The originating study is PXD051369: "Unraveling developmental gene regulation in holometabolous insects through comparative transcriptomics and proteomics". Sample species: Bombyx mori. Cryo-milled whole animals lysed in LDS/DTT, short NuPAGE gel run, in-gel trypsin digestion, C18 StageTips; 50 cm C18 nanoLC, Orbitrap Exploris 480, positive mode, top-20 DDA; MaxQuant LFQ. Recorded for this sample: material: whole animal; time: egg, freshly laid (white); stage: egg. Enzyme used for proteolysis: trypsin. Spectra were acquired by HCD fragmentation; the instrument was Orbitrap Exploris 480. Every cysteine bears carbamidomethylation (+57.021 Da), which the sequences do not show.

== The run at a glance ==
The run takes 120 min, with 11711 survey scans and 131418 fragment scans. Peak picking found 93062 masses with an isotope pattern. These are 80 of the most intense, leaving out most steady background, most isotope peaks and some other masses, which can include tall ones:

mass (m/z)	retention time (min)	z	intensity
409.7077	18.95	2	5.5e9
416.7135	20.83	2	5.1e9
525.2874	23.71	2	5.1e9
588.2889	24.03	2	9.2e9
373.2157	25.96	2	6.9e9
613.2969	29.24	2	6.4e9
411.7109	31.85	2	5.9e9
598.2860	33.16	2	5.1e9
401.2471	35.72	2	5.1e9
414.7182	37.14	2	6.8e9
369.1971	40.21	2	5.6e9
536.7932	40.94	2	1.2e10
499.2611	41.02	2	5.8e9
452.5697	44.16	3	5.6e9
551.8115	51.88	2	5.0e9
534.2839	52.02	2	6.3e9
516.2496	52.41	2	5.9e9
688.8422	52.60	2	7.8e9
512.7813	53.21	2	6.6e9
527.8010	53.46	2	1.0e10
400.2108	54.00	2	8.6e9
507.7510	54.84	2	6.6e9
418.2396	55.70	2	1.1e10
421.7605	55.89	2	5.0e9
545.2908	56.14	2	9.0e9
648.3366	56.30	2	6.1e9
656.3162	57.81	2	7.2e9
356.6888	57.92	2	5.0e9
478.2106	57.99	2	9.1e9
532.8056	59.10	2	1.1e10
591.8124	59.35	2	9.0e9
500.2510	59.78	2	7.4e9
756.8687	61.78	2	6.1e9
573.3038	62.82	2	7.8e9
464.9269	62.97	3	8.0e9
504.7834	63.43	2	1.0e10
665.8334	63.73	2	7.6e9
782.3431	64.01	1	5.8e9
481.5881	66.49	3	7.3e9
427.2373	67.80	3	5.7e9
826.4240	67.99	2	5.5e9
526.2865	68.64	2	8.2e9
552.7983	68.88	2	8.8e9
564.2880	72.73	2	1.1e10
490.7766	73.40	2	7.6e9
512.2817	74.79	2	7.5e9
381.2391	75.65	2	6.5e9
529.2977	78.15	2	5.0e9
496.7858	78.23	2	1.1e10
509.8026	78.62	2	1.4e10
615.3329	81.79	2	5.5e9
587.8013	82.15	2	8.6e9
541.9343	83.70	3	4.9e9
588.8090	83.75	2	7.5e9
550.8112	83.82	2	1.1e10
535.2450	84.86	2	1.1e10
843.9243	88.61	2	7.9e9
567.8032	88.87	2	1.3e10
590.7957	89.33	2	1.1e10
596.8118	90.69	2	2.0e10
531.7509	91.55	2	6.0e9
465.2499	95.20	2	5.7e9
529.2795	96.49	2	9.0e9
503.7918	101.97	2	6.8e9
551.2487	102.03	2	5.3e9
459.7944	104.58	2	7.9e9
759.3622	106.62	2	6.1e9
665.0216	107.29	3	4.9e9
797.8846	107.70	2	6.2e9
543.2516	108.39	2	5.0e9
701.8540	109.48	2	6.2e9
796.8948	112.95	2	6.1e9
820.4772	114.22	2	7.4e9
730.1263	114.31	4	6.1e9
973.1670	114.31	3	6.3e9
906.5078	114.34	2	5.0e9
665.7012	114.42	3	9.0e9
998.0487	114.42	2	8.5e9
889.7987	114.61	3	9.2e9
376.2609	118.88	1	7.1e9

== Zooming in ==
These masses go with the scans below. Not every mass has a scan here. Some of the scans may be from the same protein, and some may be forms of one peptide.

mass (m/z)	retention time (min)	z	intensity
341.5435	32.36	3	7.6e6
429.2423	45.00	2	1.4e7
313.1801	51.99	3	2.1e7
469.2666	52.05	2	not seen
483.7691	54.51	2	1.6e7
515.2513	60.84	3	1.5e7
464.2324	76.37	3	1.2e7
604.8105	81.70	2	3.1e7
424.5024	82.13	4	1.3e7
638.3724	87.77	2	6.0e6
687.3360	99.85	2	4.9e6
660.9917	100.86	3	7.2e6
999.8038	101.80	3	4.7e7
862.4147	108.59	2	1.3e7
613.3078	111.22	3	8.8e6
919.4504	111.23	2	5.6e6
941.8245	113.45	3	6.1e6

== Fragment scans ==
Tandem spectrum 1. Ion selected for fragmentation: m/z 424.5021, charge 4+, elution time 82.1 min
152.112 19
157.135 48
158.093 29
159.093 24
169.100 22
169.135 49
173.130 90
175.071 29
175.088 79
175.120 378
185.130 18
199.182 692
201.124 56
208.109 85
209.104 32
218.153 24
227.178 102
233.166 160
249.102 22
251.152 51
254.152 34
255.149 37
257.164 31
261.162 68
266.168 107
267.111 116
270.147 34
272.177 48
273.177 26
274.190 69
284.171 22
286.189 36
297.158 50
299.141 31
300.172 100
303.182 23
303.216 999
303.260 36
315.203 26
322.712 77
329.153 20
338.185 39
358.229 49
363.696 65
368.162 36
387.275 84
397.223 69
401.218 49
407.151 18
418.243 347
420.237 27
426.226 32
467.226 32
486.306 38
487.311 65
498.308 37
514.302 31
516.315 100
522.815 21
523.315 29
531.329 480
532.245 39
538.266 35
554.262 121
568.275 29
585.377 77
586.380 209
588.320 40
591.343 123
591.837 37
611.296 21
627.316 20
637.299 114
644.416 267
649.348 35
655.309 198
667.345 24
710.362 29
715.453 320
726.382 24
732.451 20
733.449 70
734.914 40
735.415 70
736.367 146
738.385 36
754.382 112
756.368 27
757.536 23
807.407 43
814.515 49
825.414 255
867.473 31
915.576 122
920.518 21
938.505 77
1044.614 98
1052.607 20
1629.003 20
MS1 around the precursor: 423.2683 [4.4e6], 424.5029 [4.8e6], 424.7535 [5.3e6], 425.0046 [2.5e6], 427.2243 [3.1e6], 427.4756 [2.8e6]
What it could be:
1. LISSLHETVALLDKR 0.99
Protein: Hydroxymethylglutaryl-CoA synthase (HMG-S_Bm, A5A798)
Marked peaks: 175.120 y1 +R, 303.216 y2 +K, 152.112 y2^2+, 418.243 y3 +D, 531.329 y4 +L, 266.168 y4^2+, 644.416 y5 +L, 322.712 y5^2+, 715.453 y6 +A, 358.229 y6^2+, 814.515 y7 +V, 272.177 y7^3+, 915.576 y8 +T, 1044.614 y9 +E, 522.815 y9^2+, 591.343 y10^2+ +H, 734.914 y13^2+ +SSL, 227.178 b2 +LI, 158.093 y1-NH3, 286.189 y2-NH3, 401.218 y3-NH3, 514.302 y4-NH3, 257.164 y4-H2O^2+, 199.182 a2, 157.135 internal-AL-CO, 173.130 internal-IS-CO, 175.071 internal-SS, 185.130 internal-AL, 201.124 internal-IS, 249.102 internal-HE-H2O, 251.152 internal-LH, 267.111 internal-HE, 338.185 internal-SLH, 368.162 internal-HET, 467.226 internal-SLHE, 735.415 y13^2+ isotope

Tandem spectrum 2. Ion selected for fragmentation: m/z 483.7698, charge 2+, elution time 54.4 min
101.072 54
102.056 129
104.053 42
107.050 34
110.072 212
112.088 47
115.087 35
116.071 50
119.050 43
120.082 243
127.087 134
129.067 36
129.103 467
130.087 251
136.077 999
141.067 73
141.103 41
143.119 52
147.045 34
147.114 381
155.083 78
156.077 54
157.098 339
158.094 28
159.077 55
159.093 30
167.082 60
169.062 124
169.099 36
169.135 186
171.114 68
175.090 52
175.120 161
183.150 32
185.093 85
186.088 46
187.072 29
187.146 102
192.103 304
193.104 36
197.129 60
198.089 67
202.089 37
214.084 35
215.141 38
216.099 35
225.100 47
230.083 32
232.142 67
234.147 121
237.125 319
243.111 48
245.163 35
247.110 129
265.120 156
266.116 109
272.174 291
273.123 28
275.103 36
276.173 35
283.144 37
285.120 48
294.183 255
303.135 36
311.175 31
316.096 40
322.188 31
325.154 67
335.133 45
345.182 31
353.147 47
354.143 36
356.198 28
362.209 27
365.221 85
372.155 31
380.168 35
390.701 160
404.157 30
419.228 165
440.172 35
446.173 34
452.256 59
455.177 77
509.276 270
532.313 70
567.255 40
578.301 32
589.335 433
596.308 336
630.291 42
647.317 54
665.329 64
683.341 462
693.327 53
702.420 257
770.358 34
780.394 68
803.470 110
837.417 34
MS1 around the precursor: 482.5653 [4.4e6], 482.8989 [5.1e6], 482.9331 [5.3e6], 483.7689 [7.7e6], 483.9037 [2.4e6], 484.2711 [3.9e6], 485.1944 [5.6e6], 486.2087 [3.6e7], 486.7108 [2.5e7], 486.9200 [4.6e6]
What it could be:
1. YTIGLGQSK 0.99
Protein: Hydroxymethylglutaryl-CoA synthase (HMG-S_Bm, A5A798)
Marked peaks: 147.114 y1 +K, 234.147 y2 +S, 362.209 y3 +Q, 419.228 y4 +G, 532.313 y5 +L, 589.335 y6 +G, 702.420 y7 +I, 803.470 y8 +T, 265.120 b2 +YT, 129.103 y1-H2O, 130.087 y1-NH3, 345.182 y3-NH3, 247.110 b2-H2O, 237.125 a2, 273.123 internal-GQS, 356.198 internal-GLGQ, 101.072 Imm-Q, 136.077 Imm-Y

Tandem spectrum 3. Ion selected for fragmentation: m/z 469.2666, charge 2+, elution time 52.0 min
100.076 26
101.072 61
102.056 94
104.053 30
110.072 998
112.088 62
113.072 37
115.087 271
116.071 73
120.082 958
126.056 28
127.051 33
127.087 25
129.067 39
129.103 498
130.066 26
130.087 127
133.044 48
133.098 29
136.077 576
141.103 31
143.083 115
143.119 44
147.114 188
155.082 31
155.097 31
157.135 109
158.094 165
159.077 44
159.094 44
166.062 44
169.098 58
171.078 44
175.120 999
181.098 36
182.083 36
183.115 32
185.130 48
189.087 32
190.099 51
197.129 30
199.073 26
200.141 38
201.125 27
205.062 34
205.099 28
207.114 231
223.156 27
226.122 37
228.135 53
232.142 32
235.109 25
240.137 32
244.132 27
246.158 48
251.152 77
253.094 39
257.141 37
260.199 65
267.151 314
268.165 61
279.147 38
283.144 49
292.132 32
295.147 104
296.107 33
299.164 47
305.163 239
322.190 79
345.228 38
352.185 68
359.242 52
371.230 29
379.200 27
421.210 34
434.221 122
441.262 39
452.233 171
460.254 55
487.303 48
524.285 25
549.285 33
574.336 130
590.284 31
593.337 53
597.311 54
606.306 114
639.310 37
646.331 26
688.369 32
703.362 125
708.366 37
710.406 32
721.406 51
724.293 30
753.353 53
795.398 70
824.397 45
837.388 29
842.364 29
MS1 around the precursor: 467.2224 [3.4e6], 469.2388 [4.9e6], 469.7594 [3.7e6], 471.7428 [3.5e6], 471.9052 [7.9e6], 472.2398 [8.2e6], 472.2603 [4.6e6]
What it could be:
1. INLHDIGR 0.98
Protein: Hydroxymethylglutaryl-CoA synthase (HMG-S_Bm, A5A798)
Marked peaks: 175.120 y1 +R, 232.142 y2 +G, 345.228 y3 +I, 460.254 y4 +D, 597.311 y5 +H, 299.164 y5^2+, 710.406 y6 +L, 228.135 b2 +IN, 158.094 y1-NH3, 688.369 b6-H2O, 200.141 a2, 110.072 Imm-H, 112.088 Imm-R-NH3

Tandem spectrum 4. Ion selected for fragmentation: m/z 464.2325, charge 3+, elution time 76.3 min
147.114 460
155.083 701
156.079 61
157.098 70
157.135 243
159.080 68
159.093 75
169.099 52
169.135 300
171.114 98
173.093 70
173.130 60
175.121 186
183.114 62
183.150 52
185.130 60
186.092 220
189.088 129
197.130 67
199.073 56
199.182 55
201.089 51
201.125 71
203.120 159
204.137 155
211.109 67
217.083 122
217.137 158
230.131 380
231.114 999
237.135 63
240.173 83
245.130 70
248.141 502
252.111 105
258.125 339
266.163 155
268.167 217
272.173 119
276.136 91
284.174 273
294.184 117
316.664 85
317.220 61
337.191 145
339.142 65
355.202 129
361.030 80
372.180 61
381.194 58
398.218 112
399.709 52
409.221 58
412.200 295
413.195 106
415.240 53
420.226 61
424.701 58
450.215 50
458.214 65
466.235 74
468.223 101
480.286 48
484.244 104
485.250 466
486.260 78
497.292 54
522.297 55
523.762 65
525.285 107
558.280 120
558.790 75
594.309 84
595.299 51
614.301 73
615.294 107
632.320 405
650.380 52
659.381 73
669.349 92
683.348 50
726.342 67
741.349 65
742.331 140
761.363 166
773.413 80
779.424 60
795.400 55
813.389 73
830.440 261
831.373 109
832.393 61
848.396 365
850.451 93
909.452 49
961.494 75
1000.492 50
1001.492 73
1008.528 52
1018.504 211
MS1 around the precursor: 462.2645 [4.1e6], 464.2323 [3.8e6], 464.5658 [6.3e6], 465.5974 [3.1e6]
What it could be:
1. QFPGLSEFSNHK 0.99
Protein: Hydroxymethylglutaryl-CoA synthase (HMG-S_Bm, A5A798)
Marked peaks: 147.114 y1 +K, 284.174 y2 +H, 398.218 y3 +N, 485.250 y4 +S, 632.320 y5 +F, 316.664 y5^2+, 761.363 y6 +E, 848.396 y7 +S, 424.701 y7^2+, 1018.504 y9 +GL, 558.280 y10^2+ +P, 276.136 b2 +QF, 266.163 y2-H2O, 381.194 y3-NH3, 468.223 y4-NH3, 615.294 y5-NH3, 372.180 y6-H2O^2+, 831.373 y7-NH3, 1000.492 y9-H2O, 258.125 b2-H2O, 412.200 b4-H2O, 525.285 b5-H2O, 248.141 a2, 268.167 internal-PGL, 339.142 internal-SNH, 355.202 internal-PGLS, 415.240 internal-FPGL, 484.244 internal-PGLSE

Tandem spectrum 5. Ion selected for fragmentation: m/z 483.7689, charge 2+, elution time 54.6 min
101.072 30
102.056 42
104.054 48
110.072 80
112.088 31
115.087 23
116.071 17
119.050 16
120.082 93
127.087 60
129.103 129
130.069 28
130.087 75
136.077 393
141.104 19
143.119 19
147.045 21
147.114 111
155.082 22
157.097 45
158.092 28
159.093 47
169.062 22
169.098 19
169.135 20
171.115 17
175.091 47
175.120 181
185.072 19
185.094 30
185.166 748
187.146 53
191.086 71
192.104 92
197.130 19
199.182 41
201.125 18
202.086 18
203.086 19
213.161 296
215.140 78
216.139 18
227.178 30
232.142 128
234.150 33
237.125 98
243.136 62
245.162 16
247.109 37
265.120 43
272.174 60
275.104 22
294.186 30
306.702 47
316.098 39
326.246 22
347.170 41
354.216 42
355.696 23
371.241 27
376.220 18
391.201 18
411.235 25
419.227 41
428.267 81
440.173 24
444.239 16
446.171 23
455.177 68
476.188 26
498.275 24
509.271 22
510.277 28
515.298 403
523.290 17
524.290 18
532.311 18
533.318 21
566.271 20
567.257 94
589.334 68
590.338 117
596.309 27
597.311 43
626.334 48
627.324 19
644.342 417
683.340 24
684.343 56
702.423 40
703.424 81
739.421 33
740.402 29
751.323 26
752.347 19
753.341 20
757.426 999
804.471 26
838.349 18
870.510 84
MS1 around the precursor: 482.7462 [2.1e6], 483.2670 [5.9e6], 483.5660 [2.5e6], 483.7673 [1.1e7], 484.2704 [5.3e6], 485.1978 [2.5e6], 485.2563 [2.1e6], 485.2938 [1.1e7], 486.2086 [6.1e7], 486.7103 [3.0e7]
Same precursor as scan 2 and at about the same time. The peaks in common include scan 2's b2, y1, y2, y4, y5, y6 and y7.
What it could be:
1. YTIGLGQSK 0.90
Protein: Hydroxymethylglutaryl-CoA synthase (HMG-S_Bm, A5A798)
Marked peaks: 147.114 y1 +K, 234.150 y2 +S, 419.227 y4 +GQ, 532.311 y5 +L, 589.334 y6 +G, 702.423 y7 +I, 265.120 b2 +YT, 129.103 y1-H2O, 130.087 y1-NH3, 247.109 b2-H2O, 237.125 a2, 101.072 Imm-Q, 136.077 Imm-Y

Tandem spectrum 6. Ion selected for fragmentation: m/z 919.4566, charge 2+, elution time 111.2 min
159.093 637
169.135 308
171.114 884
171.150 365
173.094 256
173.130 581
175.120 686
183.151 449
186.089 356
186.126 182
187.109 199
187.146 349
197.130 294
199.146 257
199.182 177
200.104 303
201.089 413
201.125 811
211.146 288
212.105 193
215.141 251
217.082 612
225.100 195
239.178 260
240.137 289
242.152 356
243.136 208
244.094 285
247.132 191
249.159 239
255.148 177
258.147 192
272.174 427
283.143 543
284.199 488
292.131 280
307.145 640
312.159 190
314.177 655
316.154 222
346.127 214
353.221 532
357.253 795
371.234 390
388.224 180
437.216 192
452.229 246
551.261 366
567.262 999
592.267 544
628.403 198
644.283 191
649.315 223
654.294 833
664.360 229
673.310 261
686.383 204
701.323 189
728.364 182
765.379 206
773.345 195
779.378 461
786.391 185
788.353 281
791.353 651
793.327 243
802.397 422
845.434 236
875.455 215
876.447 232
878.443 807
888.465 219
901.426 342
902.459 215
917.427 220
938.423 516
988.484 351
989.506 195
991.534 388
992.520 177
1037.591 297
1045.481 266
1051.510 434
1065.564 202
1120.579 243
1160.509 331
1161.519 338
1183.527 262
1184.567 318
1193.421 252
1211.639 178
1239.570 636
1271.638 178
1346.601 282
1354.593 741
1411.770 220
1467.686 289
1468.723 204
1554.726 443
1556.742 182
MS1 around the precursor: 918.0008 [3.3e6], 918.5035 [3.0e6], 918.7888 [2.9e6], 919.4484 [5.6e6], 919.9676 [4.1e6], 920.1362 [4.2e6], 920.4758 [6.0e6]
What it could be:
1. GLLSLDGMLFHSPYCK 0.99
Protein: Hydroxymethylglutaryl-CoA synthase (HMG-S_Bm, A5A798)
Marked peaks: 307.145 y2 +CK, 567.262 y4 +PY, 654.294 y5 +S, 791.353 y6 +H, 938.423 y7 +F, 1051.510 y8 +L, 1239.570 y10 +GM, 1354.593 y11 +D, 1467.686 y12 +L, 1554.726 y13 +S, 171.114 b2 +GL, 284.199 b3 +L, 371.234 b4 +S, 1271.638 b12, 773.345 y6-H2O, 353.221 b4-H2O, 316.154 internal-SLD
Probable co-eluting peptide: TDEPGQYQLEQDSQHFILGLTPLK, 3+, precursor 919.80. Ions: 217.082 b2, 346.127 b3, 357.253 y3, 628.403 y6, 1161.519 b10

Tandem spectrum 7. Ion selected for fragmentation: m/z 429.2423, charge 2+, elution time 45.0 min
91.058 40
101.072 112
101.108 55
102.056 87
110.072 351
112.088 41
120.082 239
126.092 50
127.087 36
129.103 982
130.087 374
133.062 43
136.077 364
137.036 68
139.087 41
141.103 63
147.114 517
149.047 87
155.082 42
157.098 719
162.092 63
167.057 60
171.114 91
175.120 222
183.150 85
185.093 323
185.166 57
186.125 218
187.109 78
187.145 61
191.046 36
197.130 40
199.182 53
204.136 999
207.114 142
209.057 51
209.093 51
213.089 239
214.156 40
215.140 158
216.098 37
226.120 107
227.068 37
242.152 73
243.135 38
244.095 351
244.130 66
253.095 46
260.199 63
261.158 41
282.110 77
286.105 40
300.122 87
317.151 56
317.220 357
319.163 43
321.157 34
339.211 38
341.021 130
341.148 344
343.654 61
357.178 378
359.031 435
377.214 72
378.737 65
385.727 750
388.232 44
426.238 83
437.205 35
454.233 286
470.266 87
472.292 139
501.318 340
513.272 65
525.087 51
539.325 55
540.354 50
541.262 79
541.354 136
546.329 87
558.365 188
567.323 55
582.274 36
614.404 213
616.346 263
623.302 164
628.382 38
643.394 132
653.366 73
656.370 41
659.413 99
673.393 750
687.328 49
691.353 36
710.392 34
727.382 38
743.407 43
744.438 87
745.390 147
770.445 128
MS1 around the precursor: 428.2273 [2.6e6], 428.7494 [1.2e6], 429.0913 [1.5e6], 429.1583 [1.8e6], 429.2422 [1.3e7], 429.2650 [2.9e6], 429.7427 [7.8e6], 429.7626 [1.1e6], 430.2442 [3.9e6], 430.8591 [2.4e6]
What it could be:
1. SPDQLIGK 0.85
2. another sequence or form 0.15
Protein: Hydroxymethylglutaryl-CoA synthase (HMG-S_Bm, A5A798)
Marked peaks: 147.114 y1 +K, 204.136 y2 +G, 317.220 y3 +I, 558.365 y5 +QL, 673.393 y6 +D, 770.445 y7 +P, 385.727 y7^2+, 185.093 b2 +SP, 300.122 b3 +D, 541.262 b5 +QL, 129.103 y1-H2O, 130.087 y1-NH3, 186.125 y2-H2O, 187.109 y2-NH3, 656.370 y6-NH3, 377.214 y7-NH3^2+, 282.110 b3-H2O, 157.098 a2, 513.272 a5, 341.148 internal-PDQ, 357.178 internal-DQL, 454.233 internal-PDQL, 470.266 internal-DQLI, 101.072 Imm-Q, 101.108 Imm-K

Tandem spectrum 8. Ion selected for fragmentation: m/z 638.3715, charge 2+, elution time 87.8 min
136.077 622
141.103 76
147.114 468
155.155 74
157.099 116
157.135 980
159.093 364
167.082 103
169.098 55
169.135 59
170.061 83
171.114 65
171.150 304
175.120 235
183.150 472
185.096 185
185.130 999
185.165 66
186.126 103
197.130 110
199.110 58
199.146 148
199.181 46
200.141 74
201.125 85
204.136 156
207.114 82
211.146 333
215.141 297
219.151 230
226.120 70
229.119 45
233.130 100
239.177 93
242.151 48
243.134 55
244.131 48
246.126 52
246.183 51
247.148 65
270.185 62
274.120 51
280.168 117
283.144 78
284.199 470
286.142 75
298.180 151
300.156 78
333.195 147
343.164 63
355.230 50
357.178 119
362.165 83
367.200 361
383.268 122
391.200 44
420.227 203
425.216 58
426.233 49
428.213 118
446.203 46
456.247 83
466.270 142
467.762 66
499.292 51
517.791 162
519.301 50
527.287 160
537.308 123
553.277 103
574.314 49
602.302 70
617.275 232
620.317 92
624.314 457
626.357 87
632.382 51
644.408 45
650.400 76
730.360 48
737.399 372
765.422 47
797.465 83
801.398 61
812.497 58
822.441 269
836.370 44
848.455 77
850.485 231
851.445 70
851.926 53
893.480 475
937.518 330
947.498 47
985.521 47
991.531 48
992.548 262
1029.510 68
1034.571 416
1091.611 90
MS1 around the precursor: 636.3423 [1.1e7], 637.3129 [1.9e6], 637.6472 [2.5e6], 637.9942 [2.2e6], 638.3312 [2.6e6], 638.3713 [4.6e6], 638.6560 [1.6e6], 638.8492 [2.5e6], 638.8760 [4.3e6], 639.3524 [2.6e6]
What it could be:
1. AIVVAGDIAVYGK 0.99
Protein: Hydroxymethylglutaryl-CoA synthase (HMG-S_Bm, A5A798)
Marked peaks: 147.114 y1 +K, 204.136 y2 +G, 367.200 y3 +Y, 466.270 y4 +V, 537.308 y5 +A, 765.422 y7 +DI, 822.441 y8 +G, 893.480 y9 +A, 992.548 y10 +V, 1091.611 y11 +V, 185.130 b2 +AI, 284.199 b3 +V, 383.268 b4 +V, 626.357 b7 +AGD, 186.126 y2-H2O, 157.135 a2, 270.185 internal-VVA, 286.142 internal-GDI, 300.156 internal-DIA, 343.164 internal-VAGD, 357.178 internal-AGDI, 391.200 internal-AVYG, 136.077 Imm-Y
Probable co-eluting peptide: ELPSLIAQSYR, 2+, precursor 638.85. Ions: 175.120 y1, 243.134 b2, 425.216 y3, 553.277 y4, 624.314 y5, 737.399 y6, 850.485 y7, 937.518 y8, 1034.571 y9

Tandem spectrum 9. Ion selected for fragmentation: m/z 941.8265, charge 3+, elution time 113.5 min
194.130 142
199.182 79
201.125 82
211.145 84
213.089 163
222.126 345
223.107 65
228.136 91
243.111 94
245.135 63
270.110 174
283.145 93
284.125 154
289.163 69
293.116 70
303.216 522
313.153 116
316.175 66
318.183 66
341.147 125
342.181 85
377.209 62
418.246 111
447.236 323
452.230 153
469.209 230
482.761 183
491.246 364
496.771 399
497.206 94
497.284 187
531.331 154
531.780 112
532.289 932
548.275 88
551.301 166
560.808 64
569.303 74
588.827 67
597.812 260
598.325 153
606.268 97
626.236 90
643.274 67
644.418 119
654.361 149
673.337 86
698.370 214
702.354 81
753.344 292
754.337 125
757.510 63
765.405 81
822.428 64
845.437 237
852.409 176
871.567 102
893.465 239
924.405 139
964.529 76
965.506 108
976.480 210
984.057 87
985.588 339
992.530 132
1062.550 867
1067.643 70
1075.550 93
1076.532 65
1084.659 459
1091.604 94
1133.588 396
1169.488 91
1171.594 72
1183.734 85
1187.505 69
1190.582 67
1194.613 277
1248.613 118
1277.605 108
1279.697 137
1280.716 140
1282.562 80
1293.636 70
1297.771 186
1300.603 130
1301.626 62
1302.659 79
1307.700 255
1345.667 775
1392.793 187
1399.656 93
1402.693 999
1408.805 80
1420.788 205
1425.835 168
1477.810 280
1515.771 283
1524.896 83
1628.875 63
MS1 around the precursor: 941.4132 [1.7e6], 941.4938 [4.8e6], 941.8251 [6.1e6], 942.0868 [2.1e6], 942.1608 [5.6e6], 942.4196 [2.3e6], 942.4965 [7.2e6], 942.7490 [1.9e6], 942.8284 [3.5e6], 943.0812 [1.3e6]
What it could be:
1. GPARPTGGAGAVAMLIGPDAPLVFDCGVR isolated at M+1 0.99
Protein: Hydroxymethylglutaryl-CoA synthase (HMG-S_Bm, A5A798)
Marked peaks: 491.246 y4, 606.268 y5 +D, 753.344 y6 +F, 852.409 y7 +V, 965.506 y8 +L, 1062.550 y9 +P, 531.780 y9^2+, 1133.588 y10 +A, 1248.613 y11 +D, 1345.667 y12 +P, 673.337 y12^2+, 1402.693 y13 +G, 1515.771 y14 +I, 1628.875 y15 +L, 765.405 b9, 822.428 b10 +G, 893.465 b11 +A, 447.236 b11^2+, 992.530 b12 +V, 496.771 b12^2+, 532.289 b13^2+ +A, 1194.613 b14 +M, 597.812 b14^2+, 1307.700 b15 +L, 654.361 b15^2+, 1420.788 b16 +I, 1477.810 b17 +G, 845.437 b19^2+ +PD, 1279.697 a15, 1392.793 a16, 211.145 internal-PL, 213.089 internal-PD, 228.136 internal-GAV, 243.111 internal-GGAG, 245.135 internal-ML, 270.110 internal-GPD, 284.125 internal-PDA, 313.153 internal-PTGG, 341.147 internal-GPDA

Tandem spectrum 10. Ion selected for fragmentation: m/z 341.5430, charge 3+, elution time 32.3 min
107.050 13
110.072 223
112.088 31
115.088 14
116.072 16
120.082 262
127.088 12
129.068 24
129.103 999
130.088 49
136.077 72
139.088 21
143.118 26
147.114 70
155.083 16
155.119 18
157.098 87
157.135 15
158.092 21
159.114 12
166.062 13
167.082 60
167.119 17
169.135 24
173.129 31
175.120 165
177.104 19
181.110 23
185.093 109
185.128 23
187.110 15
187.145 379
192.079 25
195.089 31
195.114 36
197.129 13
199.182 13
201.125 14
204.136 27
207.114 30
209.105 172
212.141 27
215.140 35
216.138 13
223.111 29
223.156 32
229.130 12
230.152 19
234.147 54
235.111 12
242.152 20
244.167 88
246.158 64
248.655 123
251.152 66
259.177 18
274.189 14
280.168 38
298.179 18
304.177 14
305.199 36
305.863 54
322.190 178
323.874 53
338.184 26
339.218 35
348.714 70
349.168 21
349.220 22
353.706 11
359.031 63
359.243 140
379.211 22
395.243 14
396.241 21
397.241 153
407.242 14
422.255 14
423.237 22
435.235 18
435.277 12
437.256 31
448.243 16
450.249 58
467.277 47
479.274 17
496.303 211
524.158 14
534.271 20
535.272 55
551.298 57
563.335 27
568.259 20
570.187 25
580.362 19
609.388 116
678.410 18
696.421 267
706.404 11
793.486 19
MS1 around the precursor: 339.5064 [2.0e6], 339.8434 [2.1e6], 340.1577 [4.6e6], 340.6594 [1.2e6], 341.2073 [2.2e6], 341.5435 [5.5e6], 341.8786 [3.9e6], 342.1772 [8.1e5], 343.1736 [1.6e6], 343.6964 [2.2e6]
What it could be:
1. TKPSLHIAR 0.99
Protein: Hydroxymethylglutaryl-CoA synthase (HMG-S_Bm, A5A798)
Marked peaks: 175.120 y1 +R, 246.158 y2 +A, 359.243 y3 +I, 496.303 y4 +H, 248.655 y4^2+, 609.388 y5 +L, 305.199 y5^2+, 696.421 y6 +S, 348.714 y6^2+, 397.241 y7^2+ +P, 230.152 b2 +TK, 158.092 y1-NH3, 229.130 y2-NH3, 479.274 y4-NH3, 678.410 y6-H2O, 212.141 b2-H2O, 280.168 internal-PSL-H2O, 298.179 internal-PSL, 322.190 internal-HIA, 338.184 internal-SLH, 435.235 internal-PSLH, 435.277 internal-LHIA, 110.072 Imm-H, 112.088 Imm-R-NH3

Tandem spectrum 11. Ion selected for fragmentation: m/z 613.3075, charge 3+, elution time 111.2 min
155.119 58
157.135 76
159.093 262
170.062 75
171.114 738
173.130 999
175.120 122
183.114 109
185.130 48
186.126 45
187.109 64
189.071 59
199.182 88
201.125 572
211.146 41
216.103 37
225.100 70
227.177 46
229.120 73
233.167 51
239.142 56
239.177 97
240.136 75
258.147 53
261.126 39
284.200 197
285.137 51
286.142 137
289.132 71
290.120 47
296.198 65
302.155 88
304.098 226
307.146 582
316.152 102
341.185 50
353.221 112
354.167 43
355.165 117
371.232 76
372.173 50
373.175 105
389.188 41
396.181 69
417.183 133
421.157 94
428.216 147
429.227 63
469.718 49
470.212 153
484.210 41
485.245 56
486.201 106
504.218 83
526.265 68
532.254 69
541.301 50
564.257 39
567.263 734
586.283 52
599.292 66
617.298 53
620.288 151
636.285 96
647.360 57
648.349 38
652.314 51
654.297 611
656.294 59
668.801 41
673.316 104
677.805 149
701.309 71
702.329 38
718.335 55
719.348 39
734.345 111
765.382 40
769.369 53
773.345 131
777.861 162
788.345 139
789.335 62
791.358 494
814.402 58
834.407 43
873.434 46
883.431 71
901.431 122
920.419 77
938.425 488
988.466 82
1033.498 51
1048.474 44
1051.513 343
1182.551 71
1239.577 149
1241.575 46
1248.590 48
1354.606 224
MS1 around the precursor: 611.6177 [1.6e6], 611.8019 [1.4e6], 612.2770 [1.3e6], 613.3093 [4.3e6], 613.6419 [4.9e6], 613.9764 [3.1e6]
Same neutral mass as scan 6, in a different charge state and at about the same time. Shared peaks include scan 6's y2, y4, y5, y6, y7, y8, y10 and y11.
What it could be:
1. GLLSLDGMLFHSPYCK 0.99
Protein: Hydroxymethylglutaryl-CoA synthase (HMG-S_Bm, A5A798)
Marked peaks: 307.146 y2 +CK, 470.212 y3 +Y, 567.263 y4 +P, 654.297 y5 +S, 791.358 y6 +H, 396.181 y6^2+, 938.425 y7 +F, 469.718 y7^2+, 1051.513 y8 +L, 526.265 y8^2+, 1182.551 y9 +M, 1239.577 y10 +G, 620.288 y10^2+, 1354.606 y11 +D, 677.805 y11^2+, 734.345 y12^2+ +L, 777.861 y13^2+ +S, 834.407 y14^2+ +L, 171.114 b2 +GL, 284.200 b3 +L, 371.232 b4 +S, 290.120 y2-NH3, 636.285 y5-H2O, 773.345 y6-H2O, 920.419 y7-H2O, 1033.498 y8-H2O, 668.801 y11-H2O^2+, 353.221 b4-H2O, 173.130 internal-LS-CO, 183.114 internal-LS-H2O, 189.071 internal-GM, 199.182 internal-LL-CO, 201.125 internal-LS, 225.100 internal-HS, 227.177 internal-LL, 229.120 internal-LD, 261.126 internal-PY, 285.137 internal-FH, 286.142 internal-LDG, 302.155 internal-GML, 304.098 internal-DGM, 316.152 internal-SLD, 372.173 internal-FHS, 373.175 internal-SLDG, 417.183 internal-LDGM, 421.157 internal-PYC

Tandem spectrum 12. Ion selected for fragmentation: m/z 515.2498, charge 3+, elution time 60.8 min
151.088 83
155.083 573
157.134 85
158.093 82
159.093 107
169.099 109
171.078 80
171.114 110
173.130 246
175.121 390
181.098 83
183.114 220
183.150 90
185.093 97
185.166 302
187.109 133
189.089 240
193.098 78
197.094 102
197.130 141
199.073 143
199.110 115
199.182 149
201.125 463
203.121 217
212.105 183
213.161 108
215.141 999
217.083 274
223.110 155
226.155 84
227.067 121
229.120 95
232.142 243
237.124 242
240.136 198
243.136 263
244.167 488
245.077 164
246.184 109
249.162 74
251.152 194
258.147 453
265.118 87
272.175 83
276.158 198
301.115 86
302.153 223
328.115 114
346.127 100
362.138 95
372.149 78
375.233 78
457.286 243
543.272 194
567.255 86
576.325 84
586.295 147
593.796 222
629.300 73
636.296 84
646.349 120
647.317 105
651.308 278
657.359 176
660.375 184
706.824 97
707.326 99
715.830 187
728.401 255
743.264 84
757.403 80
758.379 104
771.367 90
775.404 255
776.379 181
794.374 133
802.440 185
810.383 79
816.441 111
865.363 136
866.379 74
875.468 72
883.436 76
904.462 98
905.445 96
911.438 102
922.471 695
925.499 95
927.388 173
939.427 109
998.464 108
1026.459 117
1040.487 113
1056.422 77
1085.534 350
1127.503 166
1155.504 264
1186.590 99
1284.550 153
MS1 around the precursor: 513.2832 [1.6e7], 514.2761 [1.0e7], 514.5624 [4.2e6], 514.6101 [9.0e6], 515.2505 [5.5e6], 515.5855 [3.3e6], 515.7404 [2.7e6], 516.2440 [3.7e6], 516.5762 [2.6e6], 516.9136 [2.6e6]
What it could be:
1. LEDTYFDREVEK 0.99
Protein: Hydroxymethylglutaryl-CoA synthase (HMG-S_Bm, A5A798)
Marked peaks: 276.158 y2 +EK, 375.233 y3 +V, 660.375 y5 +RE, 775.404 y6 +D, 922.471 y7 +F, 1085.534 y8 +Y, 543.272 y8^2+, 1186.590 y9 +T, 593.796 y9^2+, 651.308 y10^2+ +D, 715.830 y11^2+ +E, 243.136 b2 +LE, 1040.487 b8, 258.147 y2-H2O, 758.379 y6-NH3, 904.462 y7-H2O, 905.445 y7-NH3, 706.824 y11-H2O^2+, 707.326 y11-NH3^2+, 215.141 a2, 328.115 internal-EDT-H2O, 346.127 internal-EDT

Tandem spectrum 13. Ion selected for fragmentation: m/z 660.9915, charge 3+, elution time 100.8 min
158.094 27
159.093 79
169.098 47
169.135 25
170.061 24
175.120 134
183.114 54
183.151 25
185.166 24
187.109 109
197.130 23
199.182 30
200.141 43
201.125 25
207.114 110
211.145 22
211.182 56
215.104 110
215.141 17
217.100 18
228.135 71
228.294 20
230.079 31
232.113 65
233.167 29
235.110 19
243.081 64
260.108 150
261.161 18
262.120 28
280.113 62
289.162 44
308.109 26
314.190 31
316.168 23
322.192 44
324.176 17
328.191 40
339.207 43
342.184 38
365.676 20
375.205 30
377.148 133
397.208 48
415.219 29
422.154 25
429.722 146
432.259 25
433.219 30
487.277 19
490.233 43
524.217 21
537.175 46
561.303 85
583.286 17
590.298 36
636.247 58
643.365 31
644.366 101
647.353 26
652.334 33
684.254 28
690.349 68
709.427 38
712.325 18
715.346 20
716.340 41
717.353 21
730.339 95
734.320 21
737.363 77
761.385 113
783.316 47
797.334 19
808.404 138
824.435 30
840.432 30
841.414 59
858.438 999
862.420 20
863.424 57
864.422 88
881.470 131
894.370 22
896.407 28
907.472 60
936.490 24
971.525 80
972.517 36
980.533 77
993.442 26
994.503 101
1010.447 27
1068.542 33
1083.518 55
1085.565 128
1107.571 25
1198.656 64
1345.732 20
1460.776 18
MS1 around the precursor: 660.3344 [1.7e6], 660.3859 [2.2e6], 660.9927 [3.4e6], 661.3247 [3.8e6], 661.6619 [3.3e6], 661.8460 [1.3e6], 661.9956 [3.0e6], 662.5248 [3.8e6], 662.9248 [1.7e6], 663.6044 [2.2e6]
What it could be:
1. VCFNDFLNIPAEEREK 0.99
Protein: Hydroxymethylglutaryl-CoA synthase (HMG-S_Bm, A5A798)
Marked peaks: 432.259 y3 +REK, 561.303 y4 +E, 690.349 y5 +E, 761.385 y6 +A, 858.438 y7 +P, 429.722 y7^2+, 971.525 y8 +I, 1085.565 y9 +N, 1198.656 y10 +L, 1345.732 y11 +F, 260.108 b2 +VC, 636.247 b5 +FND, 783.316 b6 +F, 896.407 b7 +L, 1010.447 b8 +N, 840.432 y7-H2O, 841.414 y7-NH3, 1068.542 y9-NH3, 232.113 a2, 375.205 internal-FLN, 377.148 internal-FND, 422.154 internal-CFN, 490.233 internal-NDFL, 524.217 internal-FNDF, 583.286 internal-PAEER
Probable co-eluting peptide: DVLSVAFSVDNR, 2+, precursor 661.35. Ions: 175.120 y1, 215.104 b2, 289.162 y2, 328.191 b3, 415.219 b4, 590.298 y5, 737.363 y6, 808.404 y7, 907.472 y8, 994.503 y9

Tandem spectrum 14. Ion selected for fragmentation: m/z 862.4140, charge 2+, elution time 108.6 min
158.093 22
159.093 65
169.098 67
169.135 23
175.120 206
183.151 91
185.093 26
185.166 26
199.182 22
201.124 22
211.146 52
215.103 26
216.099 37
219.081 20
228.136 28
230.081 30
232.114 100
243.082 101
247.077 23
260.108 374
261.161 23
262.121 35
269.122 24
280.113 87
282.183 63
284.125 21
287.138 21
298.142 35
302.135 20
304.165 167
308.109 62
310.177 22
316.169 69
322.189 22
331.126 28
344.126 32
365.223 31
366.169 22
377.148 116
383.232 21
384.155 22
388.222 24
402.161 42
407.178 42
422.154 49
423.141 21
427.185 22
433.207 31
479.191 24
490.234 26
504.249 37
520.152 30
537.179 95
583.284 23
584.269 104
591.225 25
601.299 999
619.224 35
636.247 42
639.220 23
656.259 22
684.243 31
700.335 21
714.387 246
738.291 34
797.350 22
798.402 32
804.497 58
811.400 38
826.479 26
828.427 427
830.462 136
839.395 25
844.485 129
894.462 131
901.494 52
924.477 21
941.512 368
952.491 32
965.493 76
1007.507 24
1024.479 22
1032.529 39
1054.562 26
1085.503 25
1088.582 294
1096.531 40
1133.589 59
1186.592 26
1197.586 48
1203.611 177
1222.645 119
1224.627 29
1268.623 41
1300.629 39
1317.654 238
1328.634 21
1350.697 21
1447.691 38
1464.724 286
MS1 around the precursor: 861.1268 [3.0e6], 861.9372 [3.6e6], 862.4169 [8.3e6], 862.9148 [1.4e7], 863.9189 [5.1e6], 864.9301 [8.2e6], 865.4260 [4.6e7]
Relative to scan 13, this peptide measures about 257.14 Da lighter. Recurring here: scan 13's b2 and b5. Shifted by that mass: scan 13's y3 to 175.120 (y1 here), y4 to 304.165 (y2 here), y5 to 433.207 (y3 here), y6 to 504.249 (y4 here), y7 to 601.299 (y5 here).
What it could be:
1. VCFNDFLNIPAEER 0.99
Protein: Hydroxymethylglutaryl-CoA synthase (HMG-S_Bm, A5A798)
Marked peaks: 175.120 y1 +R, 304.165 y2 +E, 433.207 y3 +E, 504.249 y4 +A, 601.299 y5 +P, 714.387 y6 +I, 828.427 y7 +N, 941.512 y8 +L, 1088.582 y9 +F, 1203.611 y10 +D, 1317.654 y11 +N, 1464.724 y12 +F, 260.108 b2 +VC, 407.178 b3 +F, 636.247 b5 +ND, 158.093 y1-NH3, 287.138 y2-NH3, 583.284 y5-H2O, 584.269 y5-NH3, 811.400 y7-NH3, 1186.592 y10-NH3, 1300.629 y11-NH3, 1447.691 y12-NH3, 619.224 b5-NH3, 232.114 a2, 169.098 internal-PA, 183.151 internal-IP-CO, 211.146 internal-IP, 228.136 internal-LN, 230.081 internal-ND, 261.161 internal-FL, 262.121 internal-FN, 280.113 internal-CF-CO, 282.183 internal-IPA, 298.142 internal-PAE, 308.109 internal-CF, 377.148 internal-FND, 422.154 internal-CFN, 427.185 internal-PAEE, 490.234 internal-NDFL, 537.179 internal-CFND

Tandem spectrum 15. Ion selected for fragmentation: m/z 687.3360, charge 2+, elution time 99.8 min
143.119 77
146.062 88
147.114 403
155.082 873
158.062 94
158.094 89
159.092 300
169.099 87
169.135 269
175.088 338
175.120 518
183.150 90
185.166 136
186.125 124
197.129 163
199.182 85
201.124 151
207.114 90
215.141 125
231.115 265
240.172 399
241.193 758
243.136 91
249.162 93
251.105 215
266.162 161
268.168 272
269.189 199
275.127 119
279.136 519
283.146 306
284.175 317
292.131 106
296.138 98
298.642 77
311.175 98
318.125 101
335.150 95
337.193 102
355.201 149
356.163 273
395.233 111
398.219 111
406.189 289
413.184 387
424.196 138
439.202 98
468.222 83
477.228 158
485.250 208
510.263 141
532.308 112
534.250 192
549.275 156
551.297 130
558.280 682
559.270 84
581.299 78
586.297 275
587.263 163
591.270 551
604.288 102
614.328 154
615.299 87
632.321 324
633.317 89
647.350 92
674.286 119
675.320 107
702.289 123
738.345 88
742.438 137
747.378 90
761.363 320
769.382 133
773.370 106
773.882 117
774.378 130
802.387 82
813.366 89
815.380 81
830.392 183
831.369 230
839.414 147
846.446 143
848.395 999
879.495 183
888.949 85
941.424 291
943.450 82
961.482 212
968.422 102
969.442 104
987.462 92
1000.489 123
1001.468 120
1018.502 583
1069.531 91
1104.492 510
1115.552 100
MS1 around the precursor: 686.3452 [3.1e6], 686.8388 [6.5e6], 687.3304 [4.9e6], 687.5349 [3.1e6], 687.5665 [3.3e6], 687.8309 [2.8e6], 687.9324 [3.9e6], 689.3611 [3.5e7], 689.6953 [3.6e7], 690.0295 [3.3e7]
Relative to scan 4, the neutral mass is about 17.02 Da lighter. Recurring here: that scan's y2, y3, y4, y5, y6, y7, y9 and y10^2+.
What it could be:
1. (-17.03)-QFPGLSEFSNHK 0.90
Protein: Hydroxymethylglutaryl-CoA synthase (HMG-S_Bm, A5A798)
Marked peaks: 147.114 y1 +K, 284.175 y2 +H, 398.219 y3 +N, 485.250 y4 +S, 632.321 y5 +F, 761.363 y6 +E, 848.395 y7 +S, 961.482 y8 +L, 1018.502 y9 +G, 1115.552 y10 +P, 558.280 y10^2+, 356.163 b3 +(-17.03)-QFP, 413.184 b4 +G, 266.162 y2-H2O, 468.222 y4-NH3, 615.299 y5-NH3, 830.392 y7-H2O, 831.369 y7-NH3, 1000.489 y9-H2O, 1001.468 y9-NH3, 549.275 y10-H2O^2+, 231.115 a2, 268.168 internal-PGL, 355.201 internal-PGLS

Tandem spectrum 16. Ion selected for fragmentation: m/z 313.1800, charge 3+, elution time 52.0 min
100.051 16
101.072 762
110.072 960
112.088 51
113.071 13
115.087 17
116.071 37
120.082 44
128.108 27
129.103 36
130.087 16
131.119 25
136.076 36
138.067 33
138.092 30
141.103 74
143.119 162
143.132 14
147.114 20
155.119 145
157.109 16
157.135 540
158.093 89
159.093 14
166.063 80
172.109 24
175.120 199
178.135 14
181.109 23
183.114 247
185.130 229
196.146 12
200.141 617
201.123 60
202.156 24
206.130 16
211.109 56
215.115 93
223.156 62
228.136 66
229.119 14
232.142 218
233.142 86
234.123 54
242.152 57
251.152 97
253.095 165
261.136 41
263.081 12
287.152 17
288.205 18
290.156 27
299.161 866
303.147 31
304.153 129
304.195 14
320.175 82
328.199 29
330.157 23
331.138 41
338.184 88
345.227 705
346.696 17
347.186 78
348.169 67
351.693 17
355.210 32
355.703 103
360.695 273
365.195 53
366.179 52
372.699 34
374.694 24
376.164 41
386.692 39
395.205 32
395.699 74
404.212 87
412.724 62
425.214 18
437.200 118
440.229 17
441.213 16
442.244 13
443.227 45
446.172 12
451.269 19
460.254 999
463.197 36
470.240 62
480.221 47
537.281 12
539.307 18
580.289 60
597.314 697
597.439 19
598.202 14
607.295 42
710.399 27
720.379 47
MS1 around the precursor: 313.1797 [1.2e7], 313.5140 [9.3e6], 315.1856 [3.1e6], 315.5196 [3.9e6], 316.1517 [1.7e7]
Same neutral mass as scan 3, at another charge and at about the same time. The peaks in common include that scan's b2, y1, y2, y3, y4, y5, y5^2+ and y6.
What it could be:
1. INLHDIGR 0.99
Protein: Hydroxymethylglutaryl-CoA synthase (HMG-S_Bm, A5A798)
Marked peaks: 175.120 y1 +R, 232.142 y2 +G, 345.227 y3 +I, 460.254 y4 +D, 597.314 y5 +H, 299.161 y5^2+, 710.399 y6 +L, 355.703 y6^2+, 412.724 y7^2+ +N, 228.136 b2 +IN, 157.109 y1-H2O, 158.093 y1-NH3, 215.115 y2-NH3, 328.199 y3-NH3, 442.244 y4-H2O, 443.227 y4-NH3, 580.289 y5-NH3, 290.156 y5-H2O^2+, 346.696 y6-H2O^2+, 347.186 y6-NH3^2+, 404.212 y7-NH3^2+, 211.109 b2-NH3, 200.141 a2, 201.123 internal-DI-CO, 223.156 internal-LH-CO, 229.119 internal-DI, 251.152 internal-LH, 253.095 internal-HD, 365.195 internal-NLH, 366.179 internal-LHD, 480.221 internal-NLHD, 110.072 Imm-H, 112.088 Imm-R-NH3

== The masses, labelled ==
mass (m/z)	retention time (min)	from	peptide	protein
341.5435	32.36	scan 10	TKPSLHIAR	Hydroxymethylglutaryl-CoA synthase (A5A798)
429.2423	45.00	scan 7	SPDQLIGK	Hydroxymethylglutaryl-CoA synthase (A5A798)
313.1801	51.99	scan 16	INLHDIGR	Hydroxymethylglutaryl-CoA synthase (A5A798)
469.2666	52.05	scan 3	INLHDIGR	Hydroxymethylglutaryl-CoA synthase (A5A798)
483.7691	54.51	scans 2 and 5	YTIGLGQSK	Hydroxymethylglutaryl-CoA synthase (A5A798)
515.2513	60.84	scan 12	LEDTYFDREVEK	Hydroxymethylglutaryl-CoA synthase (A5A798)
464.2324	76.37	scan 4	QFPGLSEFSNHK	Hydroxymethylglutaryl-CoA synthase (A5A798)
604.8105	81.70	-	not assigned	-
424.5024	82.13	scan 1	LISSLHETVALLDKR	Hydroxymethylglutaryl-CoA synthase (A5A798)
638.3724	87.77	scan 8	AIVVAGDIAVYGK	Hydroxymethylglutaryl-CoA synthase (A5A798)
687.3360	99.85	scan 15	(-17.03)-QFPGLSEFSNHK	Hydroxymethylglutaryl-CoA synthase (A5A798)
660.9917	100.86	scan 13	VCFNDFLNIPAEEREK	Hydroxymethylglutaryl-CoA synthase (A5A798)
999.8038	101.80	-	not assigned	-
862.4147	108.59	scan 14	VCFNDFLNIPAEER	Hydroxymethylglutaryl-CoA synthase (A5A798)
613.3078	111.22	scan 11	GLLSLDGMLFHSPYCK	Hydroxymethylglutaryl-CoA synthase (A5A798)
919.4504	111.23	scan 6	GLLSLDGMLFHSPYCK	Hydroxymethylglutaryl-CoA synthase (A5A798)
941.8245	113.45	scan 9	GPARPTGGAGAVAMLIGPDAPLVFDCGVR isolated at M+1	Hydroxymethylglutaryl-CoA synthase (A5A798)

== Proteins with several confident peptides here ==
- Scans 1, 2, 3, 4, 5, 6, 7, 8, 9, 10, 11, 12, 13, 14, 15 and 16: 12 peptides of Hydroxymethylglutaryl-CoA synthase (HMG-S_Bm, A5A798). These scans cover residues 38-46, 73-80, 144-185, 240-255, 264-303, 317-325, 347-354 and 387-401 of its 456 residues.